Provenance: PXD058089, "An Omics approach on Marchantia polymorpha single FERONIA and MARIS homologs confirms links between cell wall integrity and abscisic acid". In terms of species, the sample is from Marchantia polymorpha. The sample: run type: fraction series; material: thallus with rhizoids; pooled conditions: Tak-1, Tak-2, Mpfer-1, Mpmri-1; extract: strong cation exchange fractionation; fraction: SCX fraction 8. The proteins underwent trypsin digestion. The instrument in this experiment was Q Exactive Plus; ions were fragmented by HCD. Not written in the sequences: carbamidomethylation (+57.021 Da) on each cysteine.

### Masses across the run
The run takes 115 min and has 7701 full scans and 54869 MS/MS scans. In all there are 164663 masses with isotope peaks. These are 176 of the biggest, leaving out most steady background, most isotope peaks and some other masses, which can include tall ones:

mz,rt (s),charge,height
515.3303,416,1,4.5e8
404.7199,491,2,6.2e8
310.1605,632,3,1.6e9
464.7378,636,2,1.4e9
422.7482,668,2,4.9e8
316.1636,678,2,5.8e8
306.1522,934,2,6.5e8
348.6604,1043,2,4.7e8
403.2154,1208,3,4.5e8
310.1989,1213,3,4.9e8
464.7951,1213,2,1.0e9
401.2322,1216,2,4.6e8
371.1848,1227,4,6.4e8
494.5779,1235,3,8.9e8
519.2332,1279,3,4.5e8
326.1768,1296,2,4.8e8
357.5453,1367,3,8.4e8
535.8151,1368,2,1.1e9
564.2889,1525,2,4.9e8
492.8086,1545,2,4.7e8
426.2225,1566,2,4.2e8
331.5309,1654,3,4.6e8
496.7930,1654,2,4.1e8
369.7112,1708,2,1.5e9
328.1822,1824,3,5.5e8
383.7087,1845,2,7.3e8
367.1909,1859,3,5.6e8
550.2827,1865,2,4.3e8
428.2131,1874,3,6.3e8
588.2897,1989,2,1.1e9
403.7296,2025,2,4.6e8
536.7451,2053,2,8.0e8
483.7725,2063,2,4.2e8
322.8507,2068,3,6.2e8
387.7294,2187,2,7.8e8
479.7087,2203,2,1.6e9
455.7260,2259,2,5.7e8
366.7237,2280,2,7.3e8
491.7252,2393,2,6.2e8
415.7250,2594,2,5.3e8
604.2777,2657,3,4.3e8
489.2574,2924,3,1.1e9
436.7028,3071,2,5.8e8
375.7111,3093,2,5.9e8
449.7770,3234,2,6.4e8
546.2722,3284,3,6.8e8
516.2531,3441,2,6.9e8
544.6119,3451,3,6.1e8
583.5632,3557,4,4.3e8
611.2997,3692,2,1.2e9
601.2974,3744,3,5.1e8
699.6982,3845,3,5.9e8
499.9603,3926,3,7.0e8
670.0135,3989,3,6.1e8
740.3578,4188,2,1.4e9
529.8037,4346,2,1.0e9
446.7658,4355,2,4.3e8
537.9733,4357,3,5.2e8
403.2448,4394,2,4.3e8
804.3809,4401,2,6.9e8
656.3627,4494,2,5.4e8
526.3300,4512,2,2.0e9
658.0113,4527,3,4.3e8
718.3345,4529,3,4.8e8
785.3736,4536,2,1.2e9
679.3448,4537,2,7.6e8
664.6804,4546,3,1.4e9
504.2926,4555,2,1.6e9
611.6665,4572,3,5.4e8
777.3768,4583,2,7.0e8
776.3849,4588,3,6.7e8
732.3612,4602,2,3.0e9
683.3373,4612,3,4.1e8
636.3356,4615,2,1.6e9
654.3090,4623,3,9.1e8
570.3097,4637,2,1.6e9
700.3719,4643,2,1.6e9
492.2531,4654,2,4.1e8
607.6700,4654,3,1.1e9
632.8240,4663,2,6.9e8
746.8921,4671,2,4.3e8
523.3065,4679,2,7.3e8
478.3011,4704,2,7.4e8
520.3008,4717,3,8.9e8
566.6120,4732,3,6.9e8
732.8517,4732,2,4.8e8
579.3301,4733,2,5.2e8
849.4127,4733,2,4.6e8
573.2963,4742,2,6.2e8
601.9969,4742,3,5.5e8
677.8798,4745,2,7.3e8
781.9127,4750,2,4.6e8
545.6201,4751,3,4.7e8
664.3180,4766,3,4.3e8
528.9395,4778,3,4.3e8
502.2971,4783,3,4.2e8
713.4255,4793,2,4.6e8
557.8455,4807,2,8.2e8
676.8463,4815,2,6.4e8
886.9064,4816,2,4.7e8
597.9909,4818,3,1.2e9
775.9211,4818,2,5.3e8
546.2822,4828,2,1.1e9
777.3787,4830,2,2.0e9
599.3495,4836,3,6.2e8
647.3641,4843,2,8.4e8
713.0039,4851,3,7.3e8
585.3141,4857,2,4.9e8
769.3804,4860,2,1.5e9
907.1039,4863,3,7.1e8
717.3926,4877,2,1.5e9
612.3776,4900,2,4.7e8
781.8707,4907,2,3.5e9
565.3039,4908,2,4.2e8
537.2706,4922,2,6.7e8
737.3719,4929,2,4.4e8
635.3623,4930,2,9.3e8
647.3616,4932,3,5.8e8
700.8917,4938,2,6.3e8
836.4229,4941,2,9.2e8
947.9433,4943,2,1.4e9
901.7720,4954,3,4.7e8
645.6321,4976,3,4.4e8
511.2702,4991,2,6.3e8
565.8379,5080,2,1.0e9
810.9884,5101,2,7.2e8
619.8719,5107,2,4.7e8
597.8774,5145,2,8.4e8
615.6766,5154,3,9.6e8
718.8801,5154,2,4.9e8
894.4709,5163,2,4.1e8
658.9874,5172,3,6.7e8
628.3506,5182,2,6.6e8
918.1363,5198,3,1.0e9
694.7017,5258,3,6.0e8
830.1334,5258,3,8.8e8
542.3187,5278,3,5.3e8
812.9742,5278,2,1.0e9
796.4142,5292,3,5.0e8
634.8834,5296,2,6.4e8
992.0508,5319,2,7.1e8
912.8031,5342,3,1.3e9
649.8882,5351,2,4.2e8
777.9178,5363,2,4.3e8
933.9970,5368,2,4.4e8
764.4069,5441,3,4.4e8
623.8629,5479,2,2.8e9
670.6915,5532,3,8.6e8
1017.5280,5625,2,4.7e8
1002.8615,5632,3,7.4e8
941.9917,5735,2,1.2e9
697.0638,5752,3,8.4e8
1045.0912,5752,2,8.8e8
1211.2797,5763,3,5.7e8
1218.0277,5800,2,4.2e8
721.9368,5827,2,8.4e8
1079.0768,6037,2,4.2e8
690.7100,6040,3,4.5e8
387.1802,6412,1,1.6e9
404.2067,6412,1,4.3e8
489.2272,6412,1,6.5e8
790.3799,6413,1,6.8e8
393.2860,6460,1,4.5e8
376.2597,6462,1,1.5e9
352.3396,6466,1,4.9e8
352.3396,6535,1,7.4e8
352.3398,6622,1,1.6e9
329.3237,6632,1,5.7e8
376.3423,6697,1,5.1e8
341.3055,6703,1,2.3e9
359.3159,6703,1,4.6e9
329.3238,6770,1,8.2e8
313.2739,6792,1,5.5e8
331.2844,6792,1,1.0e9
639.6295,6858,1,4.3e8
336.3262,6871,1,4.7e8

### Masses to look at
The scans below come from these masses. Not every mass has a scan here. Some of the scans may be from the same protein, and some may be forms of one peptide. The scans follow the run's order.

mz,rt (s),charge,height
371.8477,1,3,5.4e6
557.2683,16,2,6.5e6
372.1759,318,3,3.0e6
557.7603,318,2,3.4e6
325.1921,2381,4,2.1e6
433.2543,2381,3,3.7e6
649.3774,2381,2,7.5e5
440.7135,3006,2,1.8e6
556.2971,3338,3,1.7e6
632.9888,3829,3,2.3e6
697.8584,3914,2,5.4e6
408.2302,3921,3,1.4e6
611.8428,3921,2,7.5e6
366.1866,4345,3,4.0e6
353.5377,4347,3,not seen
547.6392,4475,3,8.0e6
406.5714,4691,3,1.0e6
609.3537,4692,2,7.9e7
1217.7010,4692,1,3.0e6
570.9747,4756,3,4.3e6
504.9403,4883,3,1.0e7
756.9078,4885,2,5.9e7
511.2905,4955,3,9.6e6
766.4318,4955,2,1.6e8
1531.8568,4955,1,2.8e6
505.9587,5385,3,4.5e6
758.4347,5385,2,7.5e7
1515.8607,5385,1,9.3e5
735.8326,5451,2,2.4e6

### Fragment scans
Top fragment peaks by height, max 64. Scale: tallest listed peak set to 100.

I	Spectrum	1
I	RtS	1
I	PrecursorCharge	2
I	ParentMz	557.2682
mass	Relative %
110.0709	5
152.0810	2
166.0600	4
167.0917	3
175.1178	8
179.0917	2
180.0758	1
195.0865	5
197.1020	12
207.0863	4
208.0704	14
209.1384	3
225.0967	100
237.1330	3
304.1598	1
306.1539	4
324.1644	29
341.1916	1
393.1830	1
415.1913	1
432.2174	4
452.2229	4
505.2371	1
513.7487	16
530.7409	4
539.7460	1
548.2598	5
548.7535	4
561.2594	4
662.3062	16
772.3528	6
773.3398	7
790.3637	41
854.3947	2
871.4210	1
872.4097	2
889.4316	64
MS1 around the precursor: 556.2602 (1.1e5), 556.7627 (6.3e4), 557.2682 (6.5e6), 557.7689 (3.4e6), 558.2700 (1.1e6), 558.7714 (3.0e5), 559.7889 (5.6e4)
Ion assignments: y1 +R at 175.1178 | y2 +E at 304.1598 | y3 +Q at 432.2174 | y4 +E at 561.2594 | y5 +T at 662.3062 | y6 +Q at 790.3637 | y7 +V at 889.4316 | y8++ +H at 513.7487 | b2 +SH at 225.0967 | b3 +V at 324.1644 | b4 +Q at 452.2229 | y3-NH3 at 415.1913 | y6-H2O at 772.3528 | y6-NH3 at 773.3398 | y7-H2O at 871.4210 | y7-NH3 at 872.4097 | y8-NH3++ at 505.2371 | b2-H2O at 207.0863 | b3-H2O at 306.1539 | a2 at 197.1020 | precursor-H2O++ at 548.2598 | precursor-NH3++ at 548.7535 | int HV-CO at 209.1384 | int HV at 237.1330 | Imm-H at 110.0709
Best candidate: SHVQTEQER
Probability correct: 99%

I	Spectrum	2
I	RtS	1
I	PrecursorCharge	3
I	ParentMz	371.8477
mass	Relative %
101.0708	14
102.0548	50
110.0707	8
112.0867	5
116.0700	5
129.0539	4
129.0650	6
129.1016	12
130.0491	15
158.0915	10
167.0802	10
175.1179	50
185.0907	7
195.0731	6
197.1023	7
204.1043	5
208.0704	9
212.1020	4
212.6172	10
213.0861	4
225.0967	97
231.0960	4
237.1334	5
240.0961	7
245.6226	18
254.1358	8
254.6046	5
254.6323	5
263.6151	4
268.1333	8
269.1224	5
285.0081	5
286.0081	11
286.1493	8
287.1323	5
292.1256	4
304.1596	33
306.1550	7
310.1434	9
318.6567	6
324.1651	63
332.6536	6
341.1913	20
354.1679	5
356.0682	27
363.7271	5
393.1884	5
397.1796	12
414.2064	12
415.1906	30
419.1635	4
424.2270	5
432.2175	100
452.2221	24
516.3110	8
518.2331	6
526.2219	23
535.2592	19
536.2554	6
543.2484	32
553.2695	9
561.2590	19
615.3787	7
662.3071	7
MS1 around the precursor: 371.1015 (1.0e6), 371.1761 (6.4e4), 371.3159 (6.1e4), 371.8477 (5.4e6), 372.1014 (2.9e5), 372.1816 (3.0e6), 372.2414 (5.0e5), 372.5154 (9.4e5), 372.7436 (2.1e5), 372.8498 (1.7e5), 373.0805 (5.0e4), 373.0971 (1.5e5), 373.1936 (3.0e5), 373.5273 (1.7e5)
The same neutral mass as scan 1, at another charge and at about the same time. Shared peaks include that scan's b2, b3, b4, y1, y2, y3, y4 and y5.
Ion assignments: y1 +R at 175.1179 | y2 +E at 304.1596 | y3 +Q at 432.2175 | y4 +E at 561.2590 | y5 +T at 662.3071 | b2 +SH at 225.0967 | b3 +V at 324.1651 | b4 +Q at 452.2221 | b5 +T at 553.2695 | y1-NH3 at 158.0915 | y2-H2O at 286.1493 | y2-NH3 at 287.1323 | y3-H2O at 414.2064 | y3-NH3 at 415.1906 | y4-H2O at 543.2484 | b3-H2O at 306.1550 | b5-H2O at 535.2592 | b5-H2O++ at 268.1333 | b6-H2O++ at 332.6536 | a2 at 197.1023 | a4 at 424.2270 | int TE-H2O at 213.0861 | int TE at 231.0960 | int HV at 237.1334 | Imm-Q at 101.0708 | Imm-E at 102.0548 | Imm-H at 110.0707 | Imm-R-NH3 at 112.0867
Best candidate: SHVQTEQER
Probability correct: 99%

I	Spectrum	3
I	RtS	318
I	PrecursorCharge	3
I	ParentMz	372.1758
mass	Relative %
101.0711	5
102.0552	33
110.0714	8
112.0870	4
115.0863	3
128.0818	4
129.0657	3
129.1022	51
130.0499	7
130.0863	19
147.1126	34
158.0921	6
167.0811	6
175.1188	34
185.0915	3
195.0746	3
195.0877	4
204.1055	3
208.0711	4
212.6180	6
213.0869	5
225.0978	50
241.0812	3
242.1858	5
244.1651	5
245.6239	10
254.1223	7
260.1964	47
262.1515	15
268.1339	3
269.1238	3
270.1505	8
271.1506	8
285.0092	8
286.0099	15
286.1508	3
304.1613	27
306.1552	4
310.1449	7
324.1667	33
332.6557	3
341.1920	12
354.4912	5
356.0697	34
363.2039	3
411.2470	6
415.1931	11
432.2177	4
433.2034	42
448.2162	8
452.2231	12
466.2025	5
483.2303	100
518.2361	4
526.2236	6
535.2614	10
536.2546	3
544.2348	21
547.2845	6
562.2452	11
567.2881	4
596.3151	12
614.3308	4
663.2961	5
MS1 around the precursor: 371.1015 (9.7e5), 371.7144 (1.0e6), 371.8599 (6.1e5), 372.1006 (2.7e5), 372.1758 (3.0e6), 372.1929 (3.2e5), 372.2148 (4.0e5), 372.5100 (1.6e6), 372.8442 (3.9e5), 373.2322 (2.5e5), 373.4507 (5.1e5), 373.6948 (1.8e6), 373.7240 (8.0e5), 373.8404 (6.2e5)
Against scan 1, the neutral mass is about 0.98 Da heavier. Recurring here: that scan's b2, b3, b4, y1 and y2. Moved by the same mass: that scan's y3 to 433.2034, y4 to 562.2452, y5 to 663.2961.
Ion assignments: y1 +R at 175.1188 | y2 +E at 304.1613 | y3 +Q(deam) at 433.2034 | y4 +E at 562.2452 | y5 +T at 663.2961 | b2 +SH at 225.0978 | b3 +V at 324.1667 | b4 +Q at 452.2231 | y1-NH3 at 158.0921 | y2-H2O at 286.1508 | y3-H2O at 415.1931 | y4-H2O at 544.2348 | b3-H2O at 306.1552 | b5-H2O at 535.2614 | b5-H2O++ at 268.1339 | b6-H2O++ at 332.6557 | Imm-Q at 101.0711 | Imm-E at 102.0552 | Imm-H at 110.0714 | Imm-R-NH3 at 112.0870
Best candidate: SHVQTEQ(deam)ER
Probability correct: 99%

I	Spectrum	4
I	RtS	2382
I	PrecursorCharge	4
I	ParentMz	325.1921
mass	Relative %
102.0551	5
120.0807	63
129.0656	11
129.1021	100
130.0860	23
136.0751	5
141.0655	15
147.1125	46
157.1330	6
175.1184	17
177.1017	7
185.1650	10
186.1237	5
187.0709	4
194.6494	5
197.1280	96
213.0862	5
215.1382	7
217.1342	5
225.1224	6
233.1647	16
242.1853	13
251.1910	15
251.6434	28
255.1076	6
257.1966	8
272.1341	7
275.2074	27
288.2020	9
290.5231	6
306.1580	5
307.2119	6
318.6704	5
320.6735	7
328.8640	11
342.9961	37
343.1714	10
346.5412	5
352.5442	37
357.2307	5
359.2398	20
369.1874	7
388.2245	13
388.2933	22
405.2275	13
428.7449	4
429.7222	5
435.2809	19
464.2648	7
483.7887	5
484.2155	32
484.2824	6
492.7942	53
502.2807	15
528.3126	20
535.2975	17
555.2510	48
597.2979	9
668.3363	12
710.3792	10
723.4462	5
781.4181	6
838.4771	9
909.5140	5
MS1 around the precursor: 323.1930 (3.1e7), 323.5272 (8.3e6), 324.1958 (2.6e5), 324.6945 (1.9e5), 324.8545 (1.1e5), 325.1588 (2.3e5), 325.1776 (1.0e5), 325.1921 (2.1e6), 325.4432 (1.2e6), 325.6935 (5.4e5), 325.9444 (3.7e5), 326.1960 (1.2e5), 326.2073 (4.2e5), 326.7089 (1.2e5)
Ion assignments: y1 +K at 147.1125 | y2 +K at 275.2074 | y3 +L at 388.2933 | y3++ at 194.6494 | y4++ +I at 251.1910 | y6++ +PD at 357.2307 | y7++ +R at 435.2809 | y7+++ at 290.5231 | y8++ +D at 492.7942 | y8+++ at 328.8640 | y9++ +A at 528.3126 | y9+++ at 352.5442 | y1-H2O at 129.1021 | y1-NH3 at 130.0860 | y2-H2O at 257.1966 | y8-H2O++ at 483.7887 | y8-NH3++ at 484.2824 | b2-H2O at 225.1224 | a1 at 102.0551 | a2 at 215.1382 | int ADR at 343.1714 | int DRP at 369.1874 | int DRPD at 484.2155
Best candidate: ELADRPDILKK
Probability correct: 99%

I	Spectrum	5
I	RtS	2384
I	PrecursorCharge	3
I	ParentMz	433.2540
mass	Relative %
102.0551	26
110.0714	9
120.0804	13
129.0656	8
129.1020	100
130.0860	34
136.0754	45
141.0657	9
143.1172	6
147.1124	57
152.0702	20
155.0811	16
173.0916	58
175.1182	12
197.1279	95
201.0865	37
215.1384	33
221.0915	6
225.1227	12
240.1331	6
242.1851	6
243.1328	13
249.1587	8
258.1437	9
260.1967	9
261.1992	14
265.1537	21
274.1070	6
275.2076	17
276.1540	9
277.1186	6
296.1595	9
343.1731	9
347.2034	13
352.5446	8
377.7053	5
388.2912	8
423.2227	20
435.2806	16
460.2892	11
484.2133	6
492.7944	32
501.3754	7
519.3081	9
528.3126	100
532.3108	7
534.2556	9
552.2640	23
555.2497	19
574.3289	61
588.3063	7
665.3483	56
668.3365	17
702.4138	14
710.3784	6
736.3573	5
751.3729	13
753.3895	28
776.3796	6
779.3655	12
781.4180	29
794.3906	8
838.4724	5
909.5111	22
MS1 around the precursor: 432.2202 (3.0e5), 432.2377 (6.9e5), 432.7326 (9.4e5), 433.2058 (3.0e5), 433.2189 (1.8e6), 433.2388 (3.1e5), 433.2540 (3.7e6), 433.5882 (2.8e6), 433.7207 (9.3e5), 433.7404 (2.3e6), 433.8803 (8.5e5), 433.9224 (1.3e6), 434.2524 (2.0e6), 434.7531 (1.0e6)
The same neutral mass as scan 4, in a different charge state and at about the same time. Shared peaks include scan 4's y1, y2, y3, y7++, y8++, y9++ and y9+++.
Ion assignments: y1 +K at 147.1124 | y2 +K at 275.2076 | y3 +L at 388.2912 | y4 +I at 501.3754 | y7++ +RPD at 435.2806 | y8++ +D at 492.7944 | y9++ +A at 528.3126 | y9+++ at 352.5446 | b2 +EL at 243.1328 | y1-H2O at 129.1020 | y1-NH3 at 130.0860 | y9-H2O++ at 519.3081 | b2-H2O at 225.1227 | b3-H2O at 296.1595 | b7-H2O at 779.3655 | a1 at 102.0551 | a2 at 215.1384 | int ADR at 343.1731 | int DRPD at 484.2133
Best candidate: ELADRPDILKK
Probability correct: 99%

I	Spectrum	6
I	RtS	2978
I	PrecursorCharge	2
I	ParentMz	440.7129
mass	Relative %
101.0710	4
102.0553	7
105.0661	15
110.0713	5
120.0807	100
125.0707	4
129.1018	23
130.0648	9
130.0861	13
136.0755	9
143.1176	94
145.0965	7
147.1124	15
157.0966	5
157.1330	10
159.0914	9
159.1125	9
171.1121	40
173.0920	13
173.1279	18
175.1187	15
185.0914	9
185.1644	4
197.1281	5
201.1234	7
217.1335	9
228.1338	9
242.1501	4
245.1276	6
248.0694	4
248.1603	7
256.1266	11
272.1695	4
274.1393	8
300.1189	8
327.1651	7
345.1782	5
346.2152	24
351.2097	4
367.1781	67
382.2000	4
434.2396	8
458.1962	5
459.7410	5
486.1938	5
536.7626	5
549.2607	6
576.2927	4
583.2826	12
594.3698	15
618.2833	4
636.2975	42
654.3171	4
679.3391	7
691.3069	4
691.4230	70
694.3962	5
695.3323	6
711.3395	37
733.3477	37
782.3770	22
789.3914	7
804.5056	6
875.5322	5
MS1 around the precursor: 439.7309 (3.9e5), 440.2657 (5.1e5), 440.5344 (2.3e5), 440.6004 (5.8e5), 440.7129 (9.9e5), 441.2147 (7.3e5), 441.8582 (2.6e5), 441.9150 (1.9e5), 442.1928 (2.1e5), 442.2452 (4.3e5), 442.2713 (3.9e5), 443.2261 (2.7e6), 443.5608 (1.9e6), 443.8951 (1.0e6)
Ion assignments: y1 +K at 147.1124 | y2 +T at 248.1603 | y3 +W at 434.2396 | y4 +D at 549.2607 | y5 +S at 636.2975 | y6 +P at 733.3477 | y6++ at 367.1781 | b2 +FP at 245.1276 | y1-H2O at 129.1018 | y1-NH3 at 130.0861 | y5-H2O at 618.2833 | a2 at 217.1335 | int PSD at 300.1189 | int PSDW at 486.1938 | Imm-F at 120.0807 | Imm-W at 159.0914
Best candidate: FPSDWTK
Probability correct: 99%

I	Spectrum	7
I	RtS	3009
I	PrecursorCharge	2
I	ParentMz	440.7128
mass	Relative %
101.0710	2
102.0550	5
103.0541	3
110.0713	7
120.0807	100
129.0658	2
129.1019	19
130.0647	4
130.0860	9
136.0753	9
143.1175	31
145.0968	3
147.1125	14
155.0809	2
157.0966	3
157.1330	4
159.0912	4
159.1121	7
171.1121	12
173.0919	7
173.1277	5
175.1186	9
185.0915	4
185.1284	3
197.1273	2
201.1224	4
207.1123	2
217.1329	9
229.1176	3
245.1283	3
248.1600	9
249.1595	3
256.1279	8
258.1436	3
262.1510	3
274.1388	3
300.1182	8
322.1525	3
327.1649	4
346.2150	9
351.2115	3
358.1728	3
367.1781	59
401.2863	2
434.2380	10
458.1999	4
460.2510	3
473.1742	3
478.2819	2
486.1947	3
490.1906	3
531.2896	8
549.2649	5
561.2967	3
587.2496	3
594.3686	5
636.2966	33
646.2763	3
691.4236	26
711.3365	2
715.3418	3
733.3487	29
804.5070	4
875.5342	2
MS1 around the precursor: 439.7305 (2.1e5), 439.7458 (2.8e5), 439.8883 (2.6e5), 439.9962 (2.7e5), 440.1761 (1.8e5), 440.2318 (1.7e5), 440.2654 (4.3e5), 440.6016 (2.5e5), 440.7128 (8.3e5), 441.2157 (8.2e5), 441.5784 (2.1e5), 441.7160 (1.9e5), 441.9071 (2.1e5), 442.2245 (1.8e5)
The same precursor as scan 6. Recurring here: scan 6's b2, y1, y2, y3, y4, y5, y6 and y6++.
Ion assignments: y1 +K at 147.1125 | y2 +T at 248.1600 | y3 +W at 434.2380 | y4 +D at 549.2649 | y5 +S at 636.2966 | y6 +P at 733.3487 | y6++ at 367.1781 | b2 +FP at 245.1283 | y1-H2O at 129.1019 | y1-NH3 at 130.0860 | y6-H2O at 715.3418 | y6-H2O++ at 358.1728 | a2 at 217.1329 | int PS-CO at 157.0966 | int PS at 185.0915 | int PSD at 300.1182 | int PSDW at 486.1947 | int SDWT at 490.1906 | Imm-F at 120.0807 | Imm-W at 159.0912
Best candidate: FPSDWTK
Probability correct: 99%

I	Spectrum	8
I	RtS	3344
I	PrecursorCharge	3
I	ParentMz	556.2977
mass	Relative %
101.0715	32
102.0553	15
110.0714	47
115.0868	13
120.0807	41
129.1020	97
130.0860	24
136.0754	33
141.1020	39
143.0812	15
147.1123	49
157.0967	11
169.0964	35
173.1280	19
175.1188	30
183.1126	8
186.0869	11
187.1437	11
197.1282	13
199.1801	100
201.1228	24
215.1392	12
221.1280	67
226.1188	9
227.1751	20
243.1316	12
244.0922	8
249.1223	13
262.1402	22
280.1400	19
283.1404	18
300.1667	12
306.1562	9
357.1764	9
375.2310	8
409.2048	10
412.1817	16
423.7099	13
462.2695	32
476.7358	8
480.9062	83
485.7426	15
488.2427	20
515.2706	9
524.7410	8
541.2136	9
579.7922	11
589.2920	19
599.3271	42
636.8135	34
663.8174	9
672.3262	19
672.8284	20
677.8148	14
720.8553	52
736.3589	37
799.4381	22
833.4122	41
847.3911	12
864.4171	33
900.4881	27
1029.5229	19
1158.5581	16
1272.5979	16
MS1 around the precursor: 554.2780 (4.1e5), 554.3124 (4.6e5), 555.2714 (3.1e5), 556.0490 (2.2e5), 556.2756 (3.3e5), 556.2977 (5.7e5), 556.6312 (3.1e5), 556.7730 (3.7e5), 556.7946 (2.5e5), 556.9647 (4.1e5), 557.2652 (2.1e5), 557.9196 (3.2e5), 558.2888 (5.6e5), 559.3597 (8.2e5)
Ion assignments: y1 +R at 175.1188 | y3 +LS at 375.2310 | y4 +S at 462.2695 | y5 +H at 599.3271 | y5++ at 300.1667 | y7 +SL at 799.4381 | y8 +T at 900.4881 | y9 +E at 1029.5229 | y9++ at 515.2706 | y10 +E at 1158.5581 | y10++ at 579.7922 | y11 +N at 1272.5979 | y11++ at 636.8135 | y12++ +A at 672.3262 | y13++ +P at 720.8553 | y13+++ at 480.9062 | b2 +II at 227.1751 | y12-NH3++ at 663.8174 | a2 at 199.1801 | int PAN at 283.1404 | int PANE at 412.1817 | Imm-E at 102.0553 | Imm-H at 110.0714 | y12++ M+1 at 672.8284
Best candidate: IIPANEETSLHSLSR
Probability correct: 99%

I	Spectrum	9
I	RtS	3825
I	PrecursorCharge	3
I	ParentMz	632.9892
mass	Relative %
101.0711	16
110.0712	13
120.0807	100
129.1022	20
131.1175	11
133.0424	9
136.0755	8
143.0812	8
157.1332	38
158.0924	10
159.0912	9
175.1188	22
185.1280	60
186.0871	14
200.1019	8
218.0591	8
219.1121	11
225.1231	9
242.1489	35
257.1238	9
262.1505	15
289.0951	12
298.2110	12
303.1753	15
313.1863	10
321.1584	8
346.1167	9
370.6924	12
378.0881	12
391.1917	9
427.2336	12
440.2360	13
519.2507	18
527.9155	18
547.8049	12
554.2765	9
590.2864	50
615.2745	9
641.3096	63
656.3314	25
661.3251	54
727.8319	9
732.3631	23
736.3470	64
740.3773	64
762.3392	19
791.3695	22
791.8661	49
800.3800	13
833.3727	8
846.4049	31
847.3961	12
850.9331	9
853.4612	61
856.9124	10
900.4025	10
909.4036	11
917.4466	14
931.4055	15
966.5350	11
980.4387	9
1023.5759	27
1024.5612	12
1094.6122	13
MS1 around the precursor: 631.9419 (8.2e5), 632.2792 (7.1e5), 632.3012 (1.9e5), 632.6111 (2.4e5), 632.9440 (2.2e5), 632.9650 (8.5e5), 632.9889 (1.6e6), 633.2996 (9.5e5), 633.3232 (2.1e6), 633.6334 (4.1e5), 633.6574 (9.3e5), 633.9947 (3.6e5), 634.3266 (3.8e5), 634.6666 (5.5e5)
Ion assignments: y1 +R at 175.1188 | y3 +GA at 303.1753 | y4 +H at 440.2360 | y5 +N at 554.2765 | y6 +S at 641.3096 | y6++ at 321.1584 | y7 +V at 740.3773 | y7++ at 370.6924 | y8 +I at 853.4612 | y8++ at 427.2336 | y9 +I at 966.5350 | y10 +G at 1023.5759 | y11 +A at 1094.6122 | y11++ at 547.8049 | y13++ +GC at 656.3314 | y14++ +C at 736.3470 | y15++ +Q at 800.3800 | y16++ +I at 856.9124 | b2 +LA at 185.1280 | b3 +I at 298.2110 | b9 at 931.4055 | y1-NH3 at 158.0924 | y14-NH3++ at 727.8319 | y15-H2O++ at 791.3695 | y15-NH3++ at 791.8661 | a2 at 157.1332 | int CG at 218.0591 | int IQ at 242.1489 | int QC at 289.0951 | int AIQ at 313.1863 | int QCG at 346.1167 | int CGC at 378.0881 | Imm-Q at 101.0711 | Imm-H at 110.0712 | Imm-C(cam) at 133.0424
Best candidate: LAIQCGCAGIIVSNHGAR
Probability correct: 99%
Probable second peptide in the scan: GNKDEAFFAANAAAQESR (3+), giving y2 at 262.1505 | y3 at 391.1917 | y4 at 519.2507 | y5 at 590.2864 | b6 at 615.2745 | y6 at 661.3251 | y7 at 732.3631 | b7 at 762.3392 | y8 at 846.4049 | b8 at 909.4036 | y9 at 917.4466 | b9 at 980.4387

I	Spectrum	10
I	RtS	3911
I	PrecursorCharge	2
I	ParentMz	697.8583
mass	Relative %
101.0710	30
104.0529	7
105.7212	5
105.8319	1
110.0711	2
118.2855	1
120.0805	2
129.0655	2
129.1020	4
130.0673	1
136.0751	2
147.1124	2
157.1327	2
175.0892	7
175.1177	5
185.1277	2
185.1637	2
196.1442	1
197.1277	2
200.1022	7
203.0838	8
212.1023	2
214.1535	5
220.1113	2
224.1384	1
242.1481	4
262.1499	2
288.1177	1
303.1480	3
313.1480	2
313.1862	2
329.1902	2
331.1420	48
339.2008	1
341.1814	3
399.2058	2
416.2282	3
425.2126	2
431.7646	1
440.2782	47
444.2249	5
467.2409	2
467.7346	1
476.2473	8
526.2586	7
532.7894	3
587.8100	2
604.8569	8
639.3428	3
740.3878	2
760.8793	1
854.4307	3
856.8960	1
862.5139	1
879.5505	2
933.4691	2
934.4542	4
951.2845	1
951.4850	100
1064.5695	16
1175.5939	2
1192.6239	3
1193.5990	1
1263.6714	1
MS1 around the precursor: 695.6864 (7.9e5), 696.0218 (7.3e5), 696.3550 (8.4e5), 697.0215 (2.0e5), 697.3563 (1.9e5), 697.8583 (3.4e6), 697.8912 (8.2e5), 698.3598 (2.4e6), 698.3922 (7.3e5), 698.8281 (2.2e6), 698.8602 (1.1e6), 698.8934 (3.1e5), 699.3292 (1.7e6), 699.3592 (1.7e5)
Ion assignments: y1 +R at 175.1177 | y2 +S at 262.1499 | y3 +Y at 425.2126 | y4 +T at 526.2586 | y5 +I at 639.3428 | y6 +T at 740.3878 | y7 +N at 854.4307 | y8 +P at 951.4850 | y8++ at 476.2473 | y9 +L at 1064.5695 | y9++ at 532.7894 | y10 +Q at 1192.6239 | y11 +A at 1263.6714 | b2 +MA at 203.0838 | b3 +Q at 331.1420 | b4 +L at 444.2249 | y8-H2O at 933.4691 | y8-NH3 at 934.4542 | y8-H2O++ at 467.2409 | y8-NH3++ at 467.7346 | y10-NH3 at 1175.5939 | y10-H2O++ at 587.8100 | a2 at 175.0892 | a3 at 303.1480 | a4 at 416.2282 | int AQ at 200.1022 | int PN at 212.1023 | int QL-CO at 214.1535 | int QL at 242.1481 | int PNT at 313.1480 | int AQL at 313.1862 | int QLP at 339.2008 | Imm-Q at 101.0710 | Imm-M at 104.0529 | Imm-Y at 136.0751
Best candidate: MAQLPNTITYSR
Probability correct: 99%

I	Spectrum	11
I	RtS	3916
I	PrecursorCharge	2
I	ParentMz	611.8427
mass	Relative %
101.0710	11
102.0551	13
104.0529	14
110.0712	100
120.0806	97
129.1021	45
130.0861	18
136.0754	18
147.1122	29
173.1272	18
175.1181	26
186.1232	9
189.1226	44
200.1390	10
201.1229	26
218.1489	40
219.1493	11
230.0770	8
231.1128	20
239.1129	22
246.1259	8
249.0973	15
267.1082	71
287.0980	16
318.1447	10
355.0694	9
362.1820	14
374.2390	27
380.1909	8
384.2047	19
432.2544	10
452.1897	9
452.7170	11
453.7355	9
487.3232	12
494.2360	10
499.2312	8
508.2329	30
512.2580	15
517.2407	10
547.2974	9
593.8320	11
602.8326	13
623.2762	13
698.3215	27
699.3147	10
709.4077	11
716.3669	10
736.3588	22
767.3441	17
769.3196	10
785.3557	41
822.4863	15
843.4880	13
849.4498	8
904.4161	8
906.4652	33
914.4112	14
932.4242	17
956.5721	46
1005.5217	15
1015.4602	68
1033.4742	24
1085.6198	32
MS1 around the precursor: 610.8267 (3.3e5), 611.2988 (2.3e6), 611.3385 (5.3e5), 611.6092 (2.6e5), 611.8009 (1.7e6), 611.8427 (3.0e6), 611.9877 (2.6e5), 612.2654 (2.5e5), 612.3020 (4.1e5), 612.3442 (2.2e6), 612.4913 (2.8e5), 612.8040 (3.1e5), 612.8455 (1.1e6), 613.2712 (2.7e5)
Ion assignments: y1 +K at 147.1122 | y2 +A at 218.1489 | y4 +GV at 374.2390 | y5 +L at 487.3232 | y8 +NEL at 843.4880 | y9 +L at 956.5721 | y10 +E at 1085.6198 | b2 +HE at 267.1082 | b3 +L at 380.1909 | b4 +N at 494.2360 | b5 +E at 623.2762 | b6 +L at 736.3588 | b7 +L at 849.4498 | b8 +G at 906.4652 | b8++ at 453.7355 | y1-H2O at 129.1021 | y1-NH3 at 130.0861 | y2-H2O at 200.1390 | y2-NH3 at 201.1229 | b2-H2O at 249.0973 | b3-H2O at 362.1820 | a2 at 239.1129 | precursor-H2O++ at 602.8326 | Imm-E at 102.0551 | Imm-H at 110.0712
Best candidate: HELNELLGVAK
Probability correct: 99%
Probable second peptide in the scan: FVHGAADSFTVA (2+), giving y2 at 189.1226 | b3 at 384.2047 | b5 at 512.2580 | b7 at 698.3215 | b8 at 785.3557 | b9 at 932.4242 | b10 at 1033.4742

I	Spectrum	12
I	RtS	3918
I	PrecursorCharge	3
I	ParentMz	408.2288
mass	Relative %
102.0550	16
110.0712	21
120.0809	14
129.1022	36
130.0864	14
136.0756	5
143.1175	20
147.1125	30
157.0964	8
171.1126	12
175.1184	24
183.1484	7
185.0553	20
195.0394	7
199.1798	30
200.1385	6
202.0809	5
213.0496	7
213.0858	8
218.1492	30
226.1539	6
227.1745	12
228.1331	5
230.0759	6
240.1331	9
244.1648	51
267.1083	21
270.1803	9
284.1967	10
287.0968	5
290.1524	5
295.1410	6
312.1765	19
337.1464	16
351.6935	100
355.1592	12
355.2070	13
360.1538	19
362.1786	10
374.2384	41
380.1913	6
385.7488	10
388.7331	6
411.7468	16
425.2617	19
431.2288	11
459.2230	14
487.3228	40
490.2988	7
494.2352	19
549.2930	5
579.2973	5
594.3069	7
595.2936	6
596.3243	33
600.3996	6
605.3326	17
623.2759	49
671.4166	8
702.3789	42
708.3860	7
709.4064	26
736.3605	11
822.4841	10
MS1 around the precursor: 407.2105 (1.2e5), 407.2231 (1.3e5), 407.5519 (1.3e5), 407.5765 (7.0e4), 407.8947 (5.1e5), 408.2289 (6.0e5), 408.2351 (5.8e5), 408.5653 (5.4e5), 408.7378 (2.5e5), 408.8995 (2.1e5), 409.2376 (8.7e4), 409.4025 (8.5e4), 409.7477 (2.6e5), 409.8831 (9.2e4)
The same neutral mass as scan 11, in a different charge state and at about the same time. The peaks in common include that scan's b3, b4, b5, b6, y1, y2, y4 and y5.
Ion assignments: y1 +K at 147.1125 | y2 +A at 218.1492 | y4 +GV at 374.2384 | y5 +L at 487.3228 | y5++ at 244.1648 | b2 +HE at 267.1083 | b3 +L at 380.1913 | b4 +N at 494.2352 | b5 +E at 623.2759 | b6 +L at 736.3605 | y1-H2O at 129.1022 | y1-NH3 at 130.0864 | y2-H2O at 200.1385 | b3-H2O at 362.1786 | int GVA at 228.1331 | int LGV at 270.1803 | int LLG at 284.1967 | Imm-E at 102.0550 | Imm-H at 110.0712
Best candidate: HELNELLGVAK
Probability correct: 90%

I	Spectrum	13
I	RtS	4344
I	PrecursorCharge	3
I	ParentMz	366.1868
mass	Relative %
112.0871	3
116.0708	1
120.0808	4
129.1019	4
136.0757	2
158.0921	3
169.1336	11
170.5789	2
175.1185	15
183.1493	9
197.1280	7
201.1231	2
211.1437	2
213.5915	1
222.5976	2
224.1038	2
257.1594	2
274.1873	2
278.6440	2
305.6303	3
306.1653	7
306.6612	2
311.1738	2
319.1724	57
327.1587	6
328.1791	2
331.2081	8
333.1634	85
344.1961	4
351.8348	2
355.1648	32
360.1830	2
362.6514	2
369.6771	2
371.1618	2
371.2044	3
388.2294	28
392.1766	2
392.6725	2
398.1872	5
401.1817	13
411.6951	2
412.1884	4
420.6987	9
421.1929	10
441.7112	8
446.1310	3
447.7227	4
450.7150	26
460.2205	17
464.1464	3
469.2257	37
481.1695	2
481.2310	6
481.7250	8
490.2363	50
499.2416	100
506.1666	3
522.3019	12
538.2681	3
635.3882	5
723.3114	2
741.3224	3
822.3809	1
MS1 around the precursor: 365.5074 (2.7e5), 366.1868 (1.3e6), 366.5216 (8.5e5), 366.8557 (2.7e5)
Ion assignments: y1 +R at 175.1185 | y2 +V at 274.1873 | y3 +G at 331.2081 | y4 +G at 388.2294 | y7++ +FLD(ca) at 401.1817 | y8++ +V at 450.7150 | y9++ +P at 499.2416 | y9+++ at 333.1634 | b2 +VP at 197.1280 | y1-NH3 at 158.0921 | y2-NH3 at 257.1594 | y4-NH3 at 371.2044 | y7-H2O++ at 392.1766 | y7-NH3++ at 392.6725 | y8-H2O++ at 441.7112 | y9-H2O++ at 490.2363 | a2 at 169.1336 | precursor-H2O+++ at 360.1830 | int PVF at 344.1961 | Imm-R-NH3 at 112.0871 | Imm-F at 120.0808
Best candidate: VPVFLDGGVR with a calcium ion in place of two protons (+37.947 Da) (unlocalised)
Probability correct: 90%

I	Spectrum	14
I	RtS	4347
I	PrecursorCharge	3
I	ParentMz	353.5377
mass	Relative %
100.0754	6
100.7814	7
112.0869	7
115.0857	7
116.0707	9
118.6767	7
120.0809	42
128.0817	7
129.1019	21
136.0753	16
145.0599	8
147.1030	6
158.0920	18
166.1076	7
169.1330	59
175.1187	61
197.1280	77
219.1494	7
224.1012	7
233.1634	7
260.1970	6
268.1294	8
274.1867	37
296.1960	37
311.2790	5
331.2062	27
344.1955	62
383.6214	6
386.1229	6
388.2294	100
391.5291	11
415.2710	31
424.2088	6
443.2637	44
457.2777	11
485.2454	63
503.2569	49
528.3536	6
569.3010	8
Against scan 13, the neutral mass is about 37.95 Da lighter. Shared peaks include scan 13's b2, y1, y2, y3 and y4.
Ion assignments: y1 +R at 175.1187 | y2 +V at 274.1867 | y3 +G at 331.2062 | y3++ at 166.1076 | y4 +G at 388.2294 | y5 +D at 503.2569 | b2 +VP at 197.1280 | b3 +V at 296.1960 | b4 +F at 443.2637 | y1-NH3 at 158.0920 | y5-H2O at 485.2454 | a2 at 169.1330 | a4 at 415.2710 | int PVF at 344.1955 | int PVFL at 457.2777 | Imm-R-NH3 at 112.0869 | Imm-F at 120.0809
Best candidate: VPVFLDGGVR
Probability correct: 99%

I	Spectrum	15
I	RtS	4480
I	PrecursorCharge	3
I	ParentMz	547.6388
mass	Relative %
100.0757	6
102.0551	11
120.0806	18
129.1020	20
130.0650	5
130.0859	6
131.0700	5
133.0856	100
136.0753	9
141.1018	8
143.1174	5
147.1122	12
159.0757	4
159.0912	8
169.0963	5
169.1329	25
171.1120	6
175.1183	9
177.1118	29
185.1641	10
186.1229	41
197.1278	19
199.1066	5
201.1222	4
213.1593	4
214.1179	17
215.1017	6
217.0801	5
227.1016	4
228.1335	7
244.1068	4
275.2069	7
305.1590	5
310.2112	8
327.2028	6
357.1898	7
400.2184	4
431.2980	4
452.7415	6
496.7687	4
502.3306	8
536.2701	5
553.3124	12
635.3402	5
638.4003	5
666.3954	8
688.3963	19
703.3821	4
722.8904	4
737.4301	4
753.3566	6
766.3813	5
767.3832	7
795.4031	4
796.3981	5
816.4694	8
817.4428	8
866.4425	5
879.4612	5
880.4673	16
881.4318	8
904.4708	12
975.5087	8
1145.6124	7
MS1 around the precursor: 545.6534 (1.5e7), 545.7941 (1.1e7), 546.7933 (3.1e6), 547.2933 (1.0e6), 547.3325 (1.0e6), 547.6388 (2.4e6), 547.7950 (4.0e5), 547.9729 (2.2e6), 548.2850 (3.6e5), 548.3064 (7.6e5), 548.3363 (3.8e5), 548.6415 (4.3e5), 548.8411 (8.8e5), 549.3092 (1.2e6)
Ion assignments: y1 +K at 147.1122 | y2 +K at 275.2069 | y4 +GV at 431.2980 | y5 +A at 502.3306 | y7 +GE at 688.3963 | y8 +E at 817.4428 | y9 +S at 904.4708 | y9++ at 452.7415 | y10 +A at 975.5087 | y12 +GL at 1145.6124 | y14++ +LW at 722.8904 | b2 +PV at 197.1278 | b3 +L at 310.2112 | b5 +WG at 553.3124 | b6 +L at 666.3954 | b7 +A at 737.4301 | y1-H2O at 129.1020 | y1-NH3 at 130.0859 | y8-H2O++ at 400.2184 | a2 at 169.1329 | a6 at 638.4003 | int AGV at 228.1335 | int LWG at 357.1898 | Imm-E at 102.0551 | Imm-W at 159.0912
Best candidate: PVLWGLASEGEAGVKK
Probability correct: 99%

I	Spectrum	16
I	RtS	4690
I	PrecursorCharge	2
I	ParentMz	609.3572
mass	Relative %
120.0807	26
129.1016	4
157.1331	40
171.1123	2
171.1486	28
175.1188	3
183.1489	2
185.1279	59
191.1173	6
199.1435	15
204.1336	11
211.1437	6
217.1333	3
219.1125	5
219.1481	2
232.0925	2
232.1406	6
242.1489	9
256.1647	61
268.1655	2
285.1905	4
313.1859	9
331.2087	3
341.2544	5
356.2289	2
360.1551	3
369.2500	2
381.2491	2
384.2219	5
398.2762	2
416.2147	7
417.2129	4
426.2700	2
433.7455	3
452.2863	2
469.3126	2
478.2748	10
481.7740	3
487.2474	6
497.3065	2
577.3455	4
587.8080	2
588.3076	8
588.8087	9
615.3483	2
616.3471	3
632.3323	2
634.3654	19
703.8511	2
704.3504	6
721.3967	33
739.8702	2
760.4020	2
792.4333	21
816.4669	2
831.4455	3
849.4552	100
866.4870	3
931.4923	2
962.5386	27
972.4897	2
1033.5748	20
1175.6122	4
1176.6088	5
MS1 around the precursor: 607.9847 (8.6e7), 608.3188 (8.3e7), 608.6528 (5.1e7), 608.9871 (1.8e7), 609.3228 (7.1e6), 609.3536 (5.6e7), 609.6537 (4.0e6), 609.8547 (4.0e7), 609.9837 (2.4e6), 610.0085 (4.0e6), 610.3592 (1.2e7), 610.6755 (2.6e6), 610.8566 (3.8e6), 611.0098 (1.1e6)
Ion assignments: y1 +R at 175.1188 | y2 +G at 232.1406 | y3 +V at 331.2087 | y4 +F at 478.2748 | y5 +V at 577.3455 | y6 +G at 634.3654 | y7 +S at 721.3967 | y8 +A at 792.4333 | y9 +G at 849.4552 | y10 +L at 962.5386 | y10++ at 481.7740 | y11 +A at 1033.5748 | b2 +AL at 185.1279 | b3 +A at 256.1647 | b4 +L at 369.2500 | b5 +G at 426.2700 | b6 +A at 497.3065 | y9-H2O at 831.4455 | a2 at 157.1331 | a4 at 341.2544 | a5 at 398.2762 | a6 at 469.3126 | int LG at 171.1123 | int ALG at 242.1489 | int ALGA at 313.1859 | Imm-F at 120.0807
Best candidate: ALALGASGVFVGR
Probability correct: 90%

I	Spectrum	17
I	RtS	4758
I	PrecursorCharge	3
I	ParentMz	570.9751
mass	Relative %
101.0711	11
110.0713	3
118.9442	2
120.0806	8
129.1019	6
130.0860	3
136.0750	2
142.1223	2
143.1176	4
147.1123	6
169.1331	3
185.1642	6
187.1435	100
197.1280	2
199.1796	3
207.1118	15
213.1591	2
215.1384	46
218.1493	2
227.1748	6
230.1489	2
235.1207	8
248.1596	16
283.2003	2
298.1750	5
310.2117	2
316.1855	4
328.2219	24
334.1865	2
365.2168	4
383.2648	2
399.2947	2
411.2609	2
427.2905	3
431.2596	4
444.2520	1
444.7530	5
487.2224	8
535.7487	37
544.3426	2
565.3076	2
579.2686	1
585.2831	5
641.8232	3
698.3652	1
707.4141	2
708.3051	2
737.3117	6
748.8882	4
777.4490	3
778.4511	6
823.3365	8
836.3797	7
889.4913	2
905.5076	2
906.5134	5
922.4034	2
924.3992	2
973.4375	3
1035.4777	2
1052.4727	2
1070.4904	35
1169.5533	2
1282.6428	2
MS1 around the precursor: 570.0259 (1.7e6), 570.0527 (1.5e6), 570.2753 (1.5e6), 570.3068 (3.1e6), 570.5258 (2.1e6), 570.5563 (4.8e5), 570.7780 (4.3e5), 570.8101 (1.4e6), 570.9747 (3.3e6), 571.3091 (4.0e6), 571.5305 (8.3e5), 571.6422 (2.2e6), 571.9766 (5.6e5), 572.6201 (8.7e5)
Ion assignments: y1 +K at 147.1123 | y2 +T at 248.1596 | y6 at 737.3117 | y7 +V at 836.3797 | y8 +H at 973.4375 | y8++ at 487.2224 | y9 +P at 1070.4904 | y9++ at 535.7487 | y10 +V at 1169.5533 | y10++ at 585.2831 | y11 +L at 1282.6428 | y11++ at 641.8232 | y12++ +I at 698.3652 | y13++ +T at 748.8882 | b2 +TL at 215.1384 | b3 +T at 316.1855 | y1-H2O at 129.1019 | y1-NH3 at 130.0860 | y2-H2O at 230.1489 | y9-H2O at 1052.4727 | b2-H2O at 197.1280 | b3-H2O at 298.1750 | b4-H2O at 411.2609 | a2 at 187.1435 | int LV-CO at 185.1642 | int IL-CO at 199.1796 | int LV at 213.1591 | int IL at 227.1748 | int LVP at 310.2117 | int LTI at 328.2219 | int VPH at 334.1865 | int TILV at 427.2905 | int PHVNM at 579.2686 | Imm-H at 110.0713
Best candidate: TLTILVPHVNMEDTK
Probability correct: 99%

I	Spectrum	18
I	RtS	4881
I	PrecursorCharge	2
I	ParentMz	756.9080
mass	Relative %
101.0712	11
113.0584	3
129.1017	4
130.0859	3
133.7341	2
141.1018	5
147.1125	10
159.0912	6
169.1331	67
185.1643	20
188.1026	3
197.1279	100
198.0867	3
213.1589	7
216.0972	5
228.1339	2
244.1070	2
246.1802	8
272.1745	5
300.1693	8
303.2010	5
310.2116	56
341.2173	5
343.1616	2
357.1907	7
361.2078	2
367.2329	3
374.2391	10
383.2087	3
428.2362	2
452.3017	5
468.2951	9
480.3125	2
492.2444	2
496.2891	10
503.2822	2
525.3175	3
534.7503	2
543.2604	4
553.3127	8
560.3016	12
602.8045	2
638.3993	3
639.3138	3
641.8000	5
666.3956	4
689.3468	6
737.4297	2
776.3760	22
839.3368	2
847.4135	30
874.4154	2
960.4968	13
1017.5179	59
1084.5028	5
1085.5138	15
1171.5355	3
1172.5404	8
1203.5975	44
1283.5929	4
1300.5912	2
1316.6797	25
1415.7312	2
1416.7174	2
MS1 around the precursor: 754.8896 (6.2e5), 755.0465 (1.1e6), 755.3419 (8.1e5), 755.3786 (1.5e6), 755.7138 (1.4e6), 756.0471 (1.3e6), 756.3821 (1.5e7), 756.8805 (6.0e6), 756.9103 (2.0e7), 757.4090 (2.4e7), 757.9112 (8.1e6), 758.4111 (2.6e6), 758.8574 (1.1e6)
Relative to scan 15, this peptide measures about 128.09 Da lighter. Recurring here: that scan's b2, b3, b5, b6, b7 and y1. Shifted by that mass: scan 15's y4 to 303.2010 (y3 here), y5 to 374.2391 (y4 here), y7 to 560.3016 (y6 here), y8 to 689.3468 (y7 here), y9 to 776.3760 (y8 here).
Ion assignments: y1 +K at 147.1125 | y2 +V at 246.1802 | y3 +G at 303.2010 | y4 +A at 374.2391 | y5 +E at 503.2822 | y6 +G at 560.3016 | y7 +E at 689.3468 | y8 +S at 776.3760 | y9 +A at 847.4135 | y10 +L at 960.4968 | y11 +G at 1017.5179 | y12 +W at 1203.5975 | y13 +L at 1316.6797 | b2 +PV at 197.1279 | b3 +L at 310.2116 | b4 +W at 496.2891 | b5 +G at 553.3127 | b6 +L at 666.3956 | b7 +A at 737.4297 | y1-H2O at 129.1017 | y1-NH3 at 130.0859 | a2 at 169.1331 | a4 at 468.2951 | a5 at 525.3175 | a6 at 638.3993 | int VL-CO at 185.1643 | int VL at 213.1589 | int AGV at 228.1339 | int WG at 244.1070 | int LW-CO at 272.1745 | int LW at 300.1693 | int LWG at 357.1907 | Imm-W at 159.0912
Best candidate: PVLWGLASEGEAGVK
Probability correct: 99%

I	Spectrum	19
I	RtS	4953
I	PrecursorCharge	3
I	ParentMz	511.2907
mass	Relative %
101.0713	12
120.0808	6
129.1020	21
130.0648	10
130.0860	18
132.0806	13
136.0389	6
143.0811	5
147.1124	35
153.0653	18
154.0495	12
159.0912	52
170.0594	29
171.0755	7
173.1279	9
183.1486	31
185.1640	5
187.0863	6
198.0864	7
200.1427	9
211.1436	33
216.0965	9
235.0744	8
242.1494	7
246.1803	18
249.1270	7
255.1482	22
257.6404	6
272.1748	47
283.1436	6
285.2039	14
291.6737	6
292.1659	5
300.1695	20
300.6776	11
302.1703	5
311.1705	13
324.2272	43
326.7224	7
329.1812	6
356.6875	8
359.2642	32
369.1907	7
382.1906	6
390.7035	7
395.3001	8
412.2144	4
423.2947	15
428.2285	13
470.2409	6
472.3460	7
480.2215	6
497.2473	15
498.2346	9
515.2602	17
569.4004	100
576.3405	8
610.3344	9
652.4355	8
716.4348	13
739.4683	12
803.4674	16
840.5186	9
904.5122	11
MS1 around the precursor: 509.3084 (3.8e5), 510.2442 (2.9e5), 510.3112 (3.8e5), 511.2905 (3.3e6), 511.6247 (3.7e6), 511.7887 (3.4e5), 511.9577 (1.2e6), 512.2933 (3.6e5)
Ion assignments: y1 +K at 147.1124 | y2 +V at 246.1803 | y3 +L at 359.2642 | y4 +I at 472.3460 | y5 +P at 569.4004 | y5++ at 285.2039 | y6 +M(ox) at 716.4348 | y7 +S at 803.4674 | y8 +T at 904.5122 | b2 +WL at 300.1695 | b3 +Q at 428.2285 | b4 +S at 515.2602 | y1-H2O at 129.1020 | y1-NH3 at 130.0860 | y6-CH4SO at 652.4355 | y7-CH4SO at 739.4683 | y8-CH4SO at 840.5186 | b4-H2O at 497.2473 | b4-NH3 at 498.2346 | b5-H2O at 610.3344 | a2 at 272.1748 | int PI-CO at 183.1486 | int QS-H2O at 198.0864 | int PI at 211.1436 | int QS at 216.0965 | int SM(ox) at 235.0744 | int LQ at 242.1494 | int SIT at 302.1703 | int LQS-H2O at 311.1705 | int PIL at 324.2272 | int LQS at 329.1812 | int PILV at 423.2947 | Imm-Q at 101.0713 | Imm-W at 159.0912
Best candidate: WLQSITSM(ox)PILVK
Probability correct: 99%

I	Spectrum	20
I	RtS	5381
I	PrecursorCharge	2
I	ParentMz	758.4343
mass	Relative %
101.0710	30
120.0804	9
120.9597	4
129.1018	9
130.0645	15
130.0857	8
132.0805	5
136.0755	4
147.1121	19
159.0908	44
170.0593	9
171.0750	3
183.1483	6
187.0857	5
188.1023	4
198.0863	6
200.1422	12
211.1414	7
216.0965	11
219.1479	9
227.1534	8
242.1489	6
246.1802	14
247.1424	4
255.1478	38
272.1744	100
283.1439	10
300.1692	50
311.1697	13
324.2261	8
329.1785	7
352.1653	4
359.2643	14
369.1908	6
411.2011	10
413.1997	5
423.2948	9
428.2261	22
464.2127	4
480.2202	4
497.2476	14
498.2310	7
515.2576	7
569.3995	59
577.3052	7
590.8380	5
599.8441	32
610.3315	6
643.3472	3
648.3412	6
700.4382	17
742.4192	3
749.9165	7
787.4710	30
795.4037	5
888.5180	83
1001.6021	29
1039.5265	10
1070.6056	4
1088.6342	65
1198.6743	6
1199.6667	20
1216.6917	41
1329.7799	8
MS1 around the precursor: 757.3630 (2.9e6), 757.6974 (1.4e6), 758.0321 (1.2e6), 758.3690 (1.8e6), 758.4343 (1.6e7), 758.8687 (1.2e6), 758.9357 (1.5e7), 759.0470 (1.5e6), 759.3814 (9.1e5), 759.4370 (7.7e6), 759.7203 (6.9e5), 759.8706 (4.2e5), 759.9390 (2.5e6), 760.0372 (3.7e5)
Against scan 19, the neutral mass is about 16.00 Da lighter. The peaks in common include that scan's b2, b3, b4, y1, y2, y3 and y5. Moved by the same mass: that scan's y6 to 700.4382, y7 to 787.4710, y8 to 888.5180.
Ion assignments: y1 +K at 147.1121 | y2 +V at 246.1802 | y3 +L at 359.2643 | y5 +PI at 569.3995 | y6 +M at 700.4382 | y7 +S at 787.4710 | y8 +T at 888.5180 | y9 +I at 1001.6021 | y10 +S at 1088.6342 | y11 +Q at 1216.6917 | y12 +L at 1329.7799 | b2 +WL at 300.1692 | b3 +Q at 428.2261 | b4 +S at 515.2576 | y1-H2O at 129.1018 | y1-NH3 at 130.0857 | y11-H2O at 1198.6743 | y11-NH3 at 1199.6667 | y11-H2O++ at 599.8441 | b3-NH3 at 411.2011 | b4-H2O at 497.2476 | b4-NH3 at 498.2310 | b5-H2O at 610.3315 | a2 at 272.1744 | precursor-NH3++ at 749.9165 | int PI-CO at 183.1483 | int QS-CO at 188.1023 | int QS-H2O at 198.0863 | int PI at 211.1414 | int QS at 216.0965 | int LQ at 242.1489 | int LQS-H2O at 311.1697 | int PIL at 324.2261 | int LQS at 329.1785 | int PILV at 423.2948 | Imm-Q at 101.0710 | Imm-W at 159.0908
Best candidate: WLQSITSMPILVK
Probability correct: 99%

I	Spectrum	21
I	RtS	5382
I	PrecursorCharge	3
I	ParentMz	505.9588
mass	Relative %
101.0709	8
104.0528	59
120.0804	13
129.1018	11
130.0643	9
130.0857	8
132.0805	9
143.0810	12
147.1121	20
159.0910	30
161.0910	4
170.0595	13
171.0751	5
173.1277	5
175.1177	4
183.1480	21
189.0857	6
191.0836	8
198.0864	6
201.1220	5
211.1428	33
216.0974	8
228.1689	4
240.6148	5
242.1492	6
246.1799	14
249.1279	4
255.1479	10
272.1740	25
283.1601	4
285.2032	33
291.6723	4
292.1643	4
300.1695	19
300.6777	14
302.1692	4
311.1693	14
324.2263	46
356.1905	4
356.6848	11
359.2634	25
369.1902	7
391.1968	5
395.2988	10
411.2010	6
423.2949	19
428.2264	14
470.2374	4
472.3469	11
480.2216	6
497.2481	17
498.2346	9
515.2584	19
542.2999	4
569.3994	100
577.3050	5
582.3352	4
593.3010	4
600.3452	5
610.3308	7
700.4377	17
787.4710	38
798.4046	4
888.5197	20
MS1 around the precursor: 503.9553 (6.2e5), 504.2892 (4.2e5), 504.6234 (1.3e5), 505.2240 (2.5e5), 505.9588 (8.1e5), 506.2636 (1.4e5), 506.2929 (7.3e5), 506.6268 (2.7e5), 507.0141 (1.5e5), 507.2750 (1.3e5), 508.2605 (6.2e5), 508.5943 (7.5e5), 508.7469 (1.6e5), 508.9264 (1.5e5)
The same neutral mass as scan 20, in a different charge state and at about the same time. Shared peaks include scan 20's b4, y1, y2, y3, y5, y6, y7 and y8.
Ion assignments: y1 +K at 147.1121 | y2 +V at 246.1799 | y3 +L at 359.2634 | y4 +I at 472.3469 | y5 +P at 569.3994 | y5++ at 285.2032 | y6 +M at 700.4377 | y7 +S at 787.4710 | y8 +T at 888.5197 | b2 +WL at 300.1695 | b3 +Q at 428.2264 | b4 +S at 515.2584 | y1-H2O at 129.1018 | y1-NH3 at 130.0857 | y2-H2O at 228.1689 | b3-NH3 at 411.2010 | b4-H2O at 497.2481 | b4-NH3 at 498.2346 | b5-H2O at 610.3308 | b7-H2O at 798.4046 | a2 at 272.1740 | int TS-CO at 161.0910 | int TS-H2O at 171.0751 | int SI-CO at 173.1277 | int PI-CO at 183.1480 | int TS at 189.0857 | int QS-H2O at 198.0864 | int SI at 201.1220 | int PI at 211.1428 | int QS at 216.0974 | int LQ at 242.1492 | int SIT at 302.1692 | int PIL at 324.2263 | int PILV at 423.2949 | Imm-Q at 101.0709 | Imm-M at 104.0528 | Imm-W at 159.0910
Best candidate: WLQSITSMPILVK
Probability correct: 99%

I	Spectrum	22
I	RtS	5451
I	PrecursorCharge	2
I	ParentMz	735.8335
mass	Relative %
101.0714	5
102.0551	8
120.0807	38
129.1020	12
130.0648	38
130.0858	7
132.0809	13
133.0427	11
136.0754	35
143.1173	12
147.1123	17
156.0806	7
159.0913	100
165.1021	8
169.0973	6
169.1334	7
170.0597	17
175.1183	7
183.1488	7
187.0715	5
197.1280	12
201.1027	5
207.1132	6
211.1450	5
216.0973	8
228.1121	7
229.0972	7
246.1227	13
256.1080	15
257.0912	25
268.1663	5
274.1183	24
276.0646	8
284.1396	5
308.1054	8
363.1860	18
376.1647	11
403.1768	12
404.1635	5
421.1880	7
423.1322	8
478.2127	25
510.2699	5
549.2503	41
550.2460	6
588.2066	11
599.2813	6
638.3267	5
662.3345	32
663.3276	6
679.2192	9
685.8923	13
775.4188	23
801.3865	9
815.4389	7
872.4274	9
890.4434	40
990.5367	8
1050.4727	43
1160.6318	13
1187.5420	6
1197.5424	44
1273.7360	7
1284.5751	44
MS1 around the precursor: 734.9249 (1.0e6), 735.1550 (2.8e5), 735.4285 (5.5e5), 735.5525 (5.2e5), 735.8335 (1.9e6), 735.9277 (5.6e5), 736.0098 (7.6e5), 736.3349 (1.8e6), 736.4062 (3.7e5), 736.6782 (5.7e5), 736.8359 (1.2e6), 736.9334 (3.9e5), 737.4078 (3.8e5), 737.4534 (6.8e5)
Ion assignments: y1 +K at 147.1123 | y3 +SE at 363.1860 | y4 +D at 478.2127 | y5 +A at 549.2503 | y6 +L at 662.3345 | y7 +L at 775.4188 | y8 +D at 890.4434 | y9 +C at 1050.4727 | y10 +F at 1197.5424 | y10++ at 599.2813 | y11 +S at 1284.5751 | b2 +WS at 274.1183 | b3 +F at 421.1880 | y1-H2O at 129.1020 | y1-NH3 at 130.0858 | y8-H2O at 872.4274 | b2-H2O at 256.1080 | b3-H2O at 403.1768 | a2 at 246.1227 | int AD at 187.0715 | int CD at 276.0646 | int FC at 308.1054 | int FCD at 423.1322 | Imm-E at 102.0551 | Imm-F at 120.0807 | Imm-C(cam) at 133.0427 | Imm-W at 159.0913
Best candidate: WSFCDLLADSEK
Probability correct: 99%

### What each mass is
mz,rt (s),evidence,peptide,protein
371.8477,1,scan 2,SHVQTEQER,(S)-2-hydroxy-acid oxidase (A0AAF6AK88)
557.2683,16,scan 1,SHVQTEQER,(S)-2-hydroxy-acid oxidase (A0AAF6AK88)
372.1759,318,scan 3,SHVQTEQ(deam)ER,(S)-2-hydroxy-acid oxidase (A0AAF6AK88)
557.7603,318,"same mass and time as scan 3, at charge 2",SHVQTEQ(deam)ER,(S)-2-hydroxy-acid oxidase (A0AAF6AK88)
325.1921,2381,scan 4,ELADRPDILKK,Cytochrome P450 (A0A176WJC2)
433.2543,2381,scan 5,ELADRPDILKK,Cytochrome P450 (A0A176WJC2)
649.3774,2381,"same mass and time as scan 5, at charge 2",ELADRPDILKK,Cytochrome P450 (A0A176WJC2)
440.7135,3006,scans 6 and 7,FPSDWTK,Cytochrome P450 (A0A176WJC2)
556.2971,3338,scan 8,IIPANEETSLHSLSR,C2 domain-containing protein (A0A176W7C3)
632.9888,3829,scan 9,LAIQCGCAGIIVSNHGAR,(S)-2-hydroxy-acid oxidase (A0AAF6AK88)
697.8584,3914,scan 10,MAQLPNTITYSR,(S)-2-hydroxy-acid oxidase (A0AAF6AK88)
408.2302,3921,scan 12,HELNELLGVAK,C2 domain-containing protein (A0A176W7C3)
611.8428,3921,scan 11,HELNELLGVAK,C2 domain-containing protein (A0A176W7C3)
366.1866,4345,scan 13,"VPVFLDGGVR plus a calcium ion in place of two protons (+37.947 Da), site not determined",(S)-2-hydroxy-acid oxidase (A0AAF6AK88)
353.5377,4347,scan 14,VPVFLDGGVR,(S)-2-hydroxy-acid oxidase (A0AAF6AK88)
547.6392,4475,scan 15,PVLWGLASEGEAGVKK,(S)-2-hydroxy-acid oxidase (A0AAF6AK88)
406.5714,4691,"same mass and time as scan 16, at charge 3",ALALGASGVFVGR,(S)-2-hydroxy-acid oxidase (A0AAF6AK88)
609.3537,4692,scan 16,ALALGASGVFVGR,(S)-2-hydroxy-acid oxidase (A0AAF6AK88)
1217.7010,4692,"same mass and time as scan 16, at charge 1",ALALGASGVFVGR,(S)-2-hydroxy-acid oxidase (A0AAF6AK88)
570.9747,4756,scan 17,TLTILVPHVNMEDTK,Cytochrome P450 (A0A176WJC2)
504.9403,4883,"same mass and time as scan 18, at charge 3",PVLWGLASEGEAGVK,(S)-2-hydroxy-acid oxidase (A0AAF6AK88)
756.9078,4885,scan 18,PVLWGLASEGEAGVK,(S)-2-hydroxy-acid oxidase (A0AAF6AK88)
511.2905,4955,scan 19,WLQSITSM(ox)PILVK,(S)-2-hydroxy-acid oxidase (A0AAF6AK88)
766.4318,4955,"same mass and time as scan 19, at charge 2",WLQSITSM(ox)PILVK,(S)-2-hydroxy-acid oxidase (A0AAF6AK88)
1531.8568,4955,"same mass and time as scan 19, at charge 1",WLQSITSM(ox)PILVK,(S)-2-hydroxy-acid oxidase (A0AAF6AK88)
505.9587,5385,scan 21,WLQSITSMPILVK,(S)-2-hydroxy-acid oxidase (A0AAF6AK88)
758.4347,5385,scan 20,WLQSITSMPILVK,(S)-2-hydroxy-acid oxidase (A0AAF6AK88)
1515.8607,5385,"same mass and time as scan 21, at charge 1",WLQSITSMPILVK,(S)-2-hydroxy-acid oxidase (A0AAF6AK88)
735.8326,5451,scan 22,WSFCDLLADSEK,Cytochrome P450 (A0A176WJC2)

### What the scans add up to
- Scans 1, 2, 3, 9, 10, 13, 14, 15, 16, 18, 19, 20 and 21: 8 peptides of (S)-2-hydroxy-acid oxidase (Mp_1g01210, A0AAF6AK88). These scans cover residues 223-235, 245-262, 285-294, 302-330 and 357-377 of its 378 residues.
- Scans 4, 5, 6, 7, 17 and 22: 4 peptides of Cytochrome P450 (AXG93_3218s1280, A0A176WJC2). These scans cover residues 292-303, 337-347, 385-399 and 485-491 of its 516 residues.
- Scans 8, 11 and 12: 2 peptides of C2 domain-containing protein (AXG93_1335s1150, A0A176W7C3). These scans cover residues 85-95 and 101-115 of its 703 residues.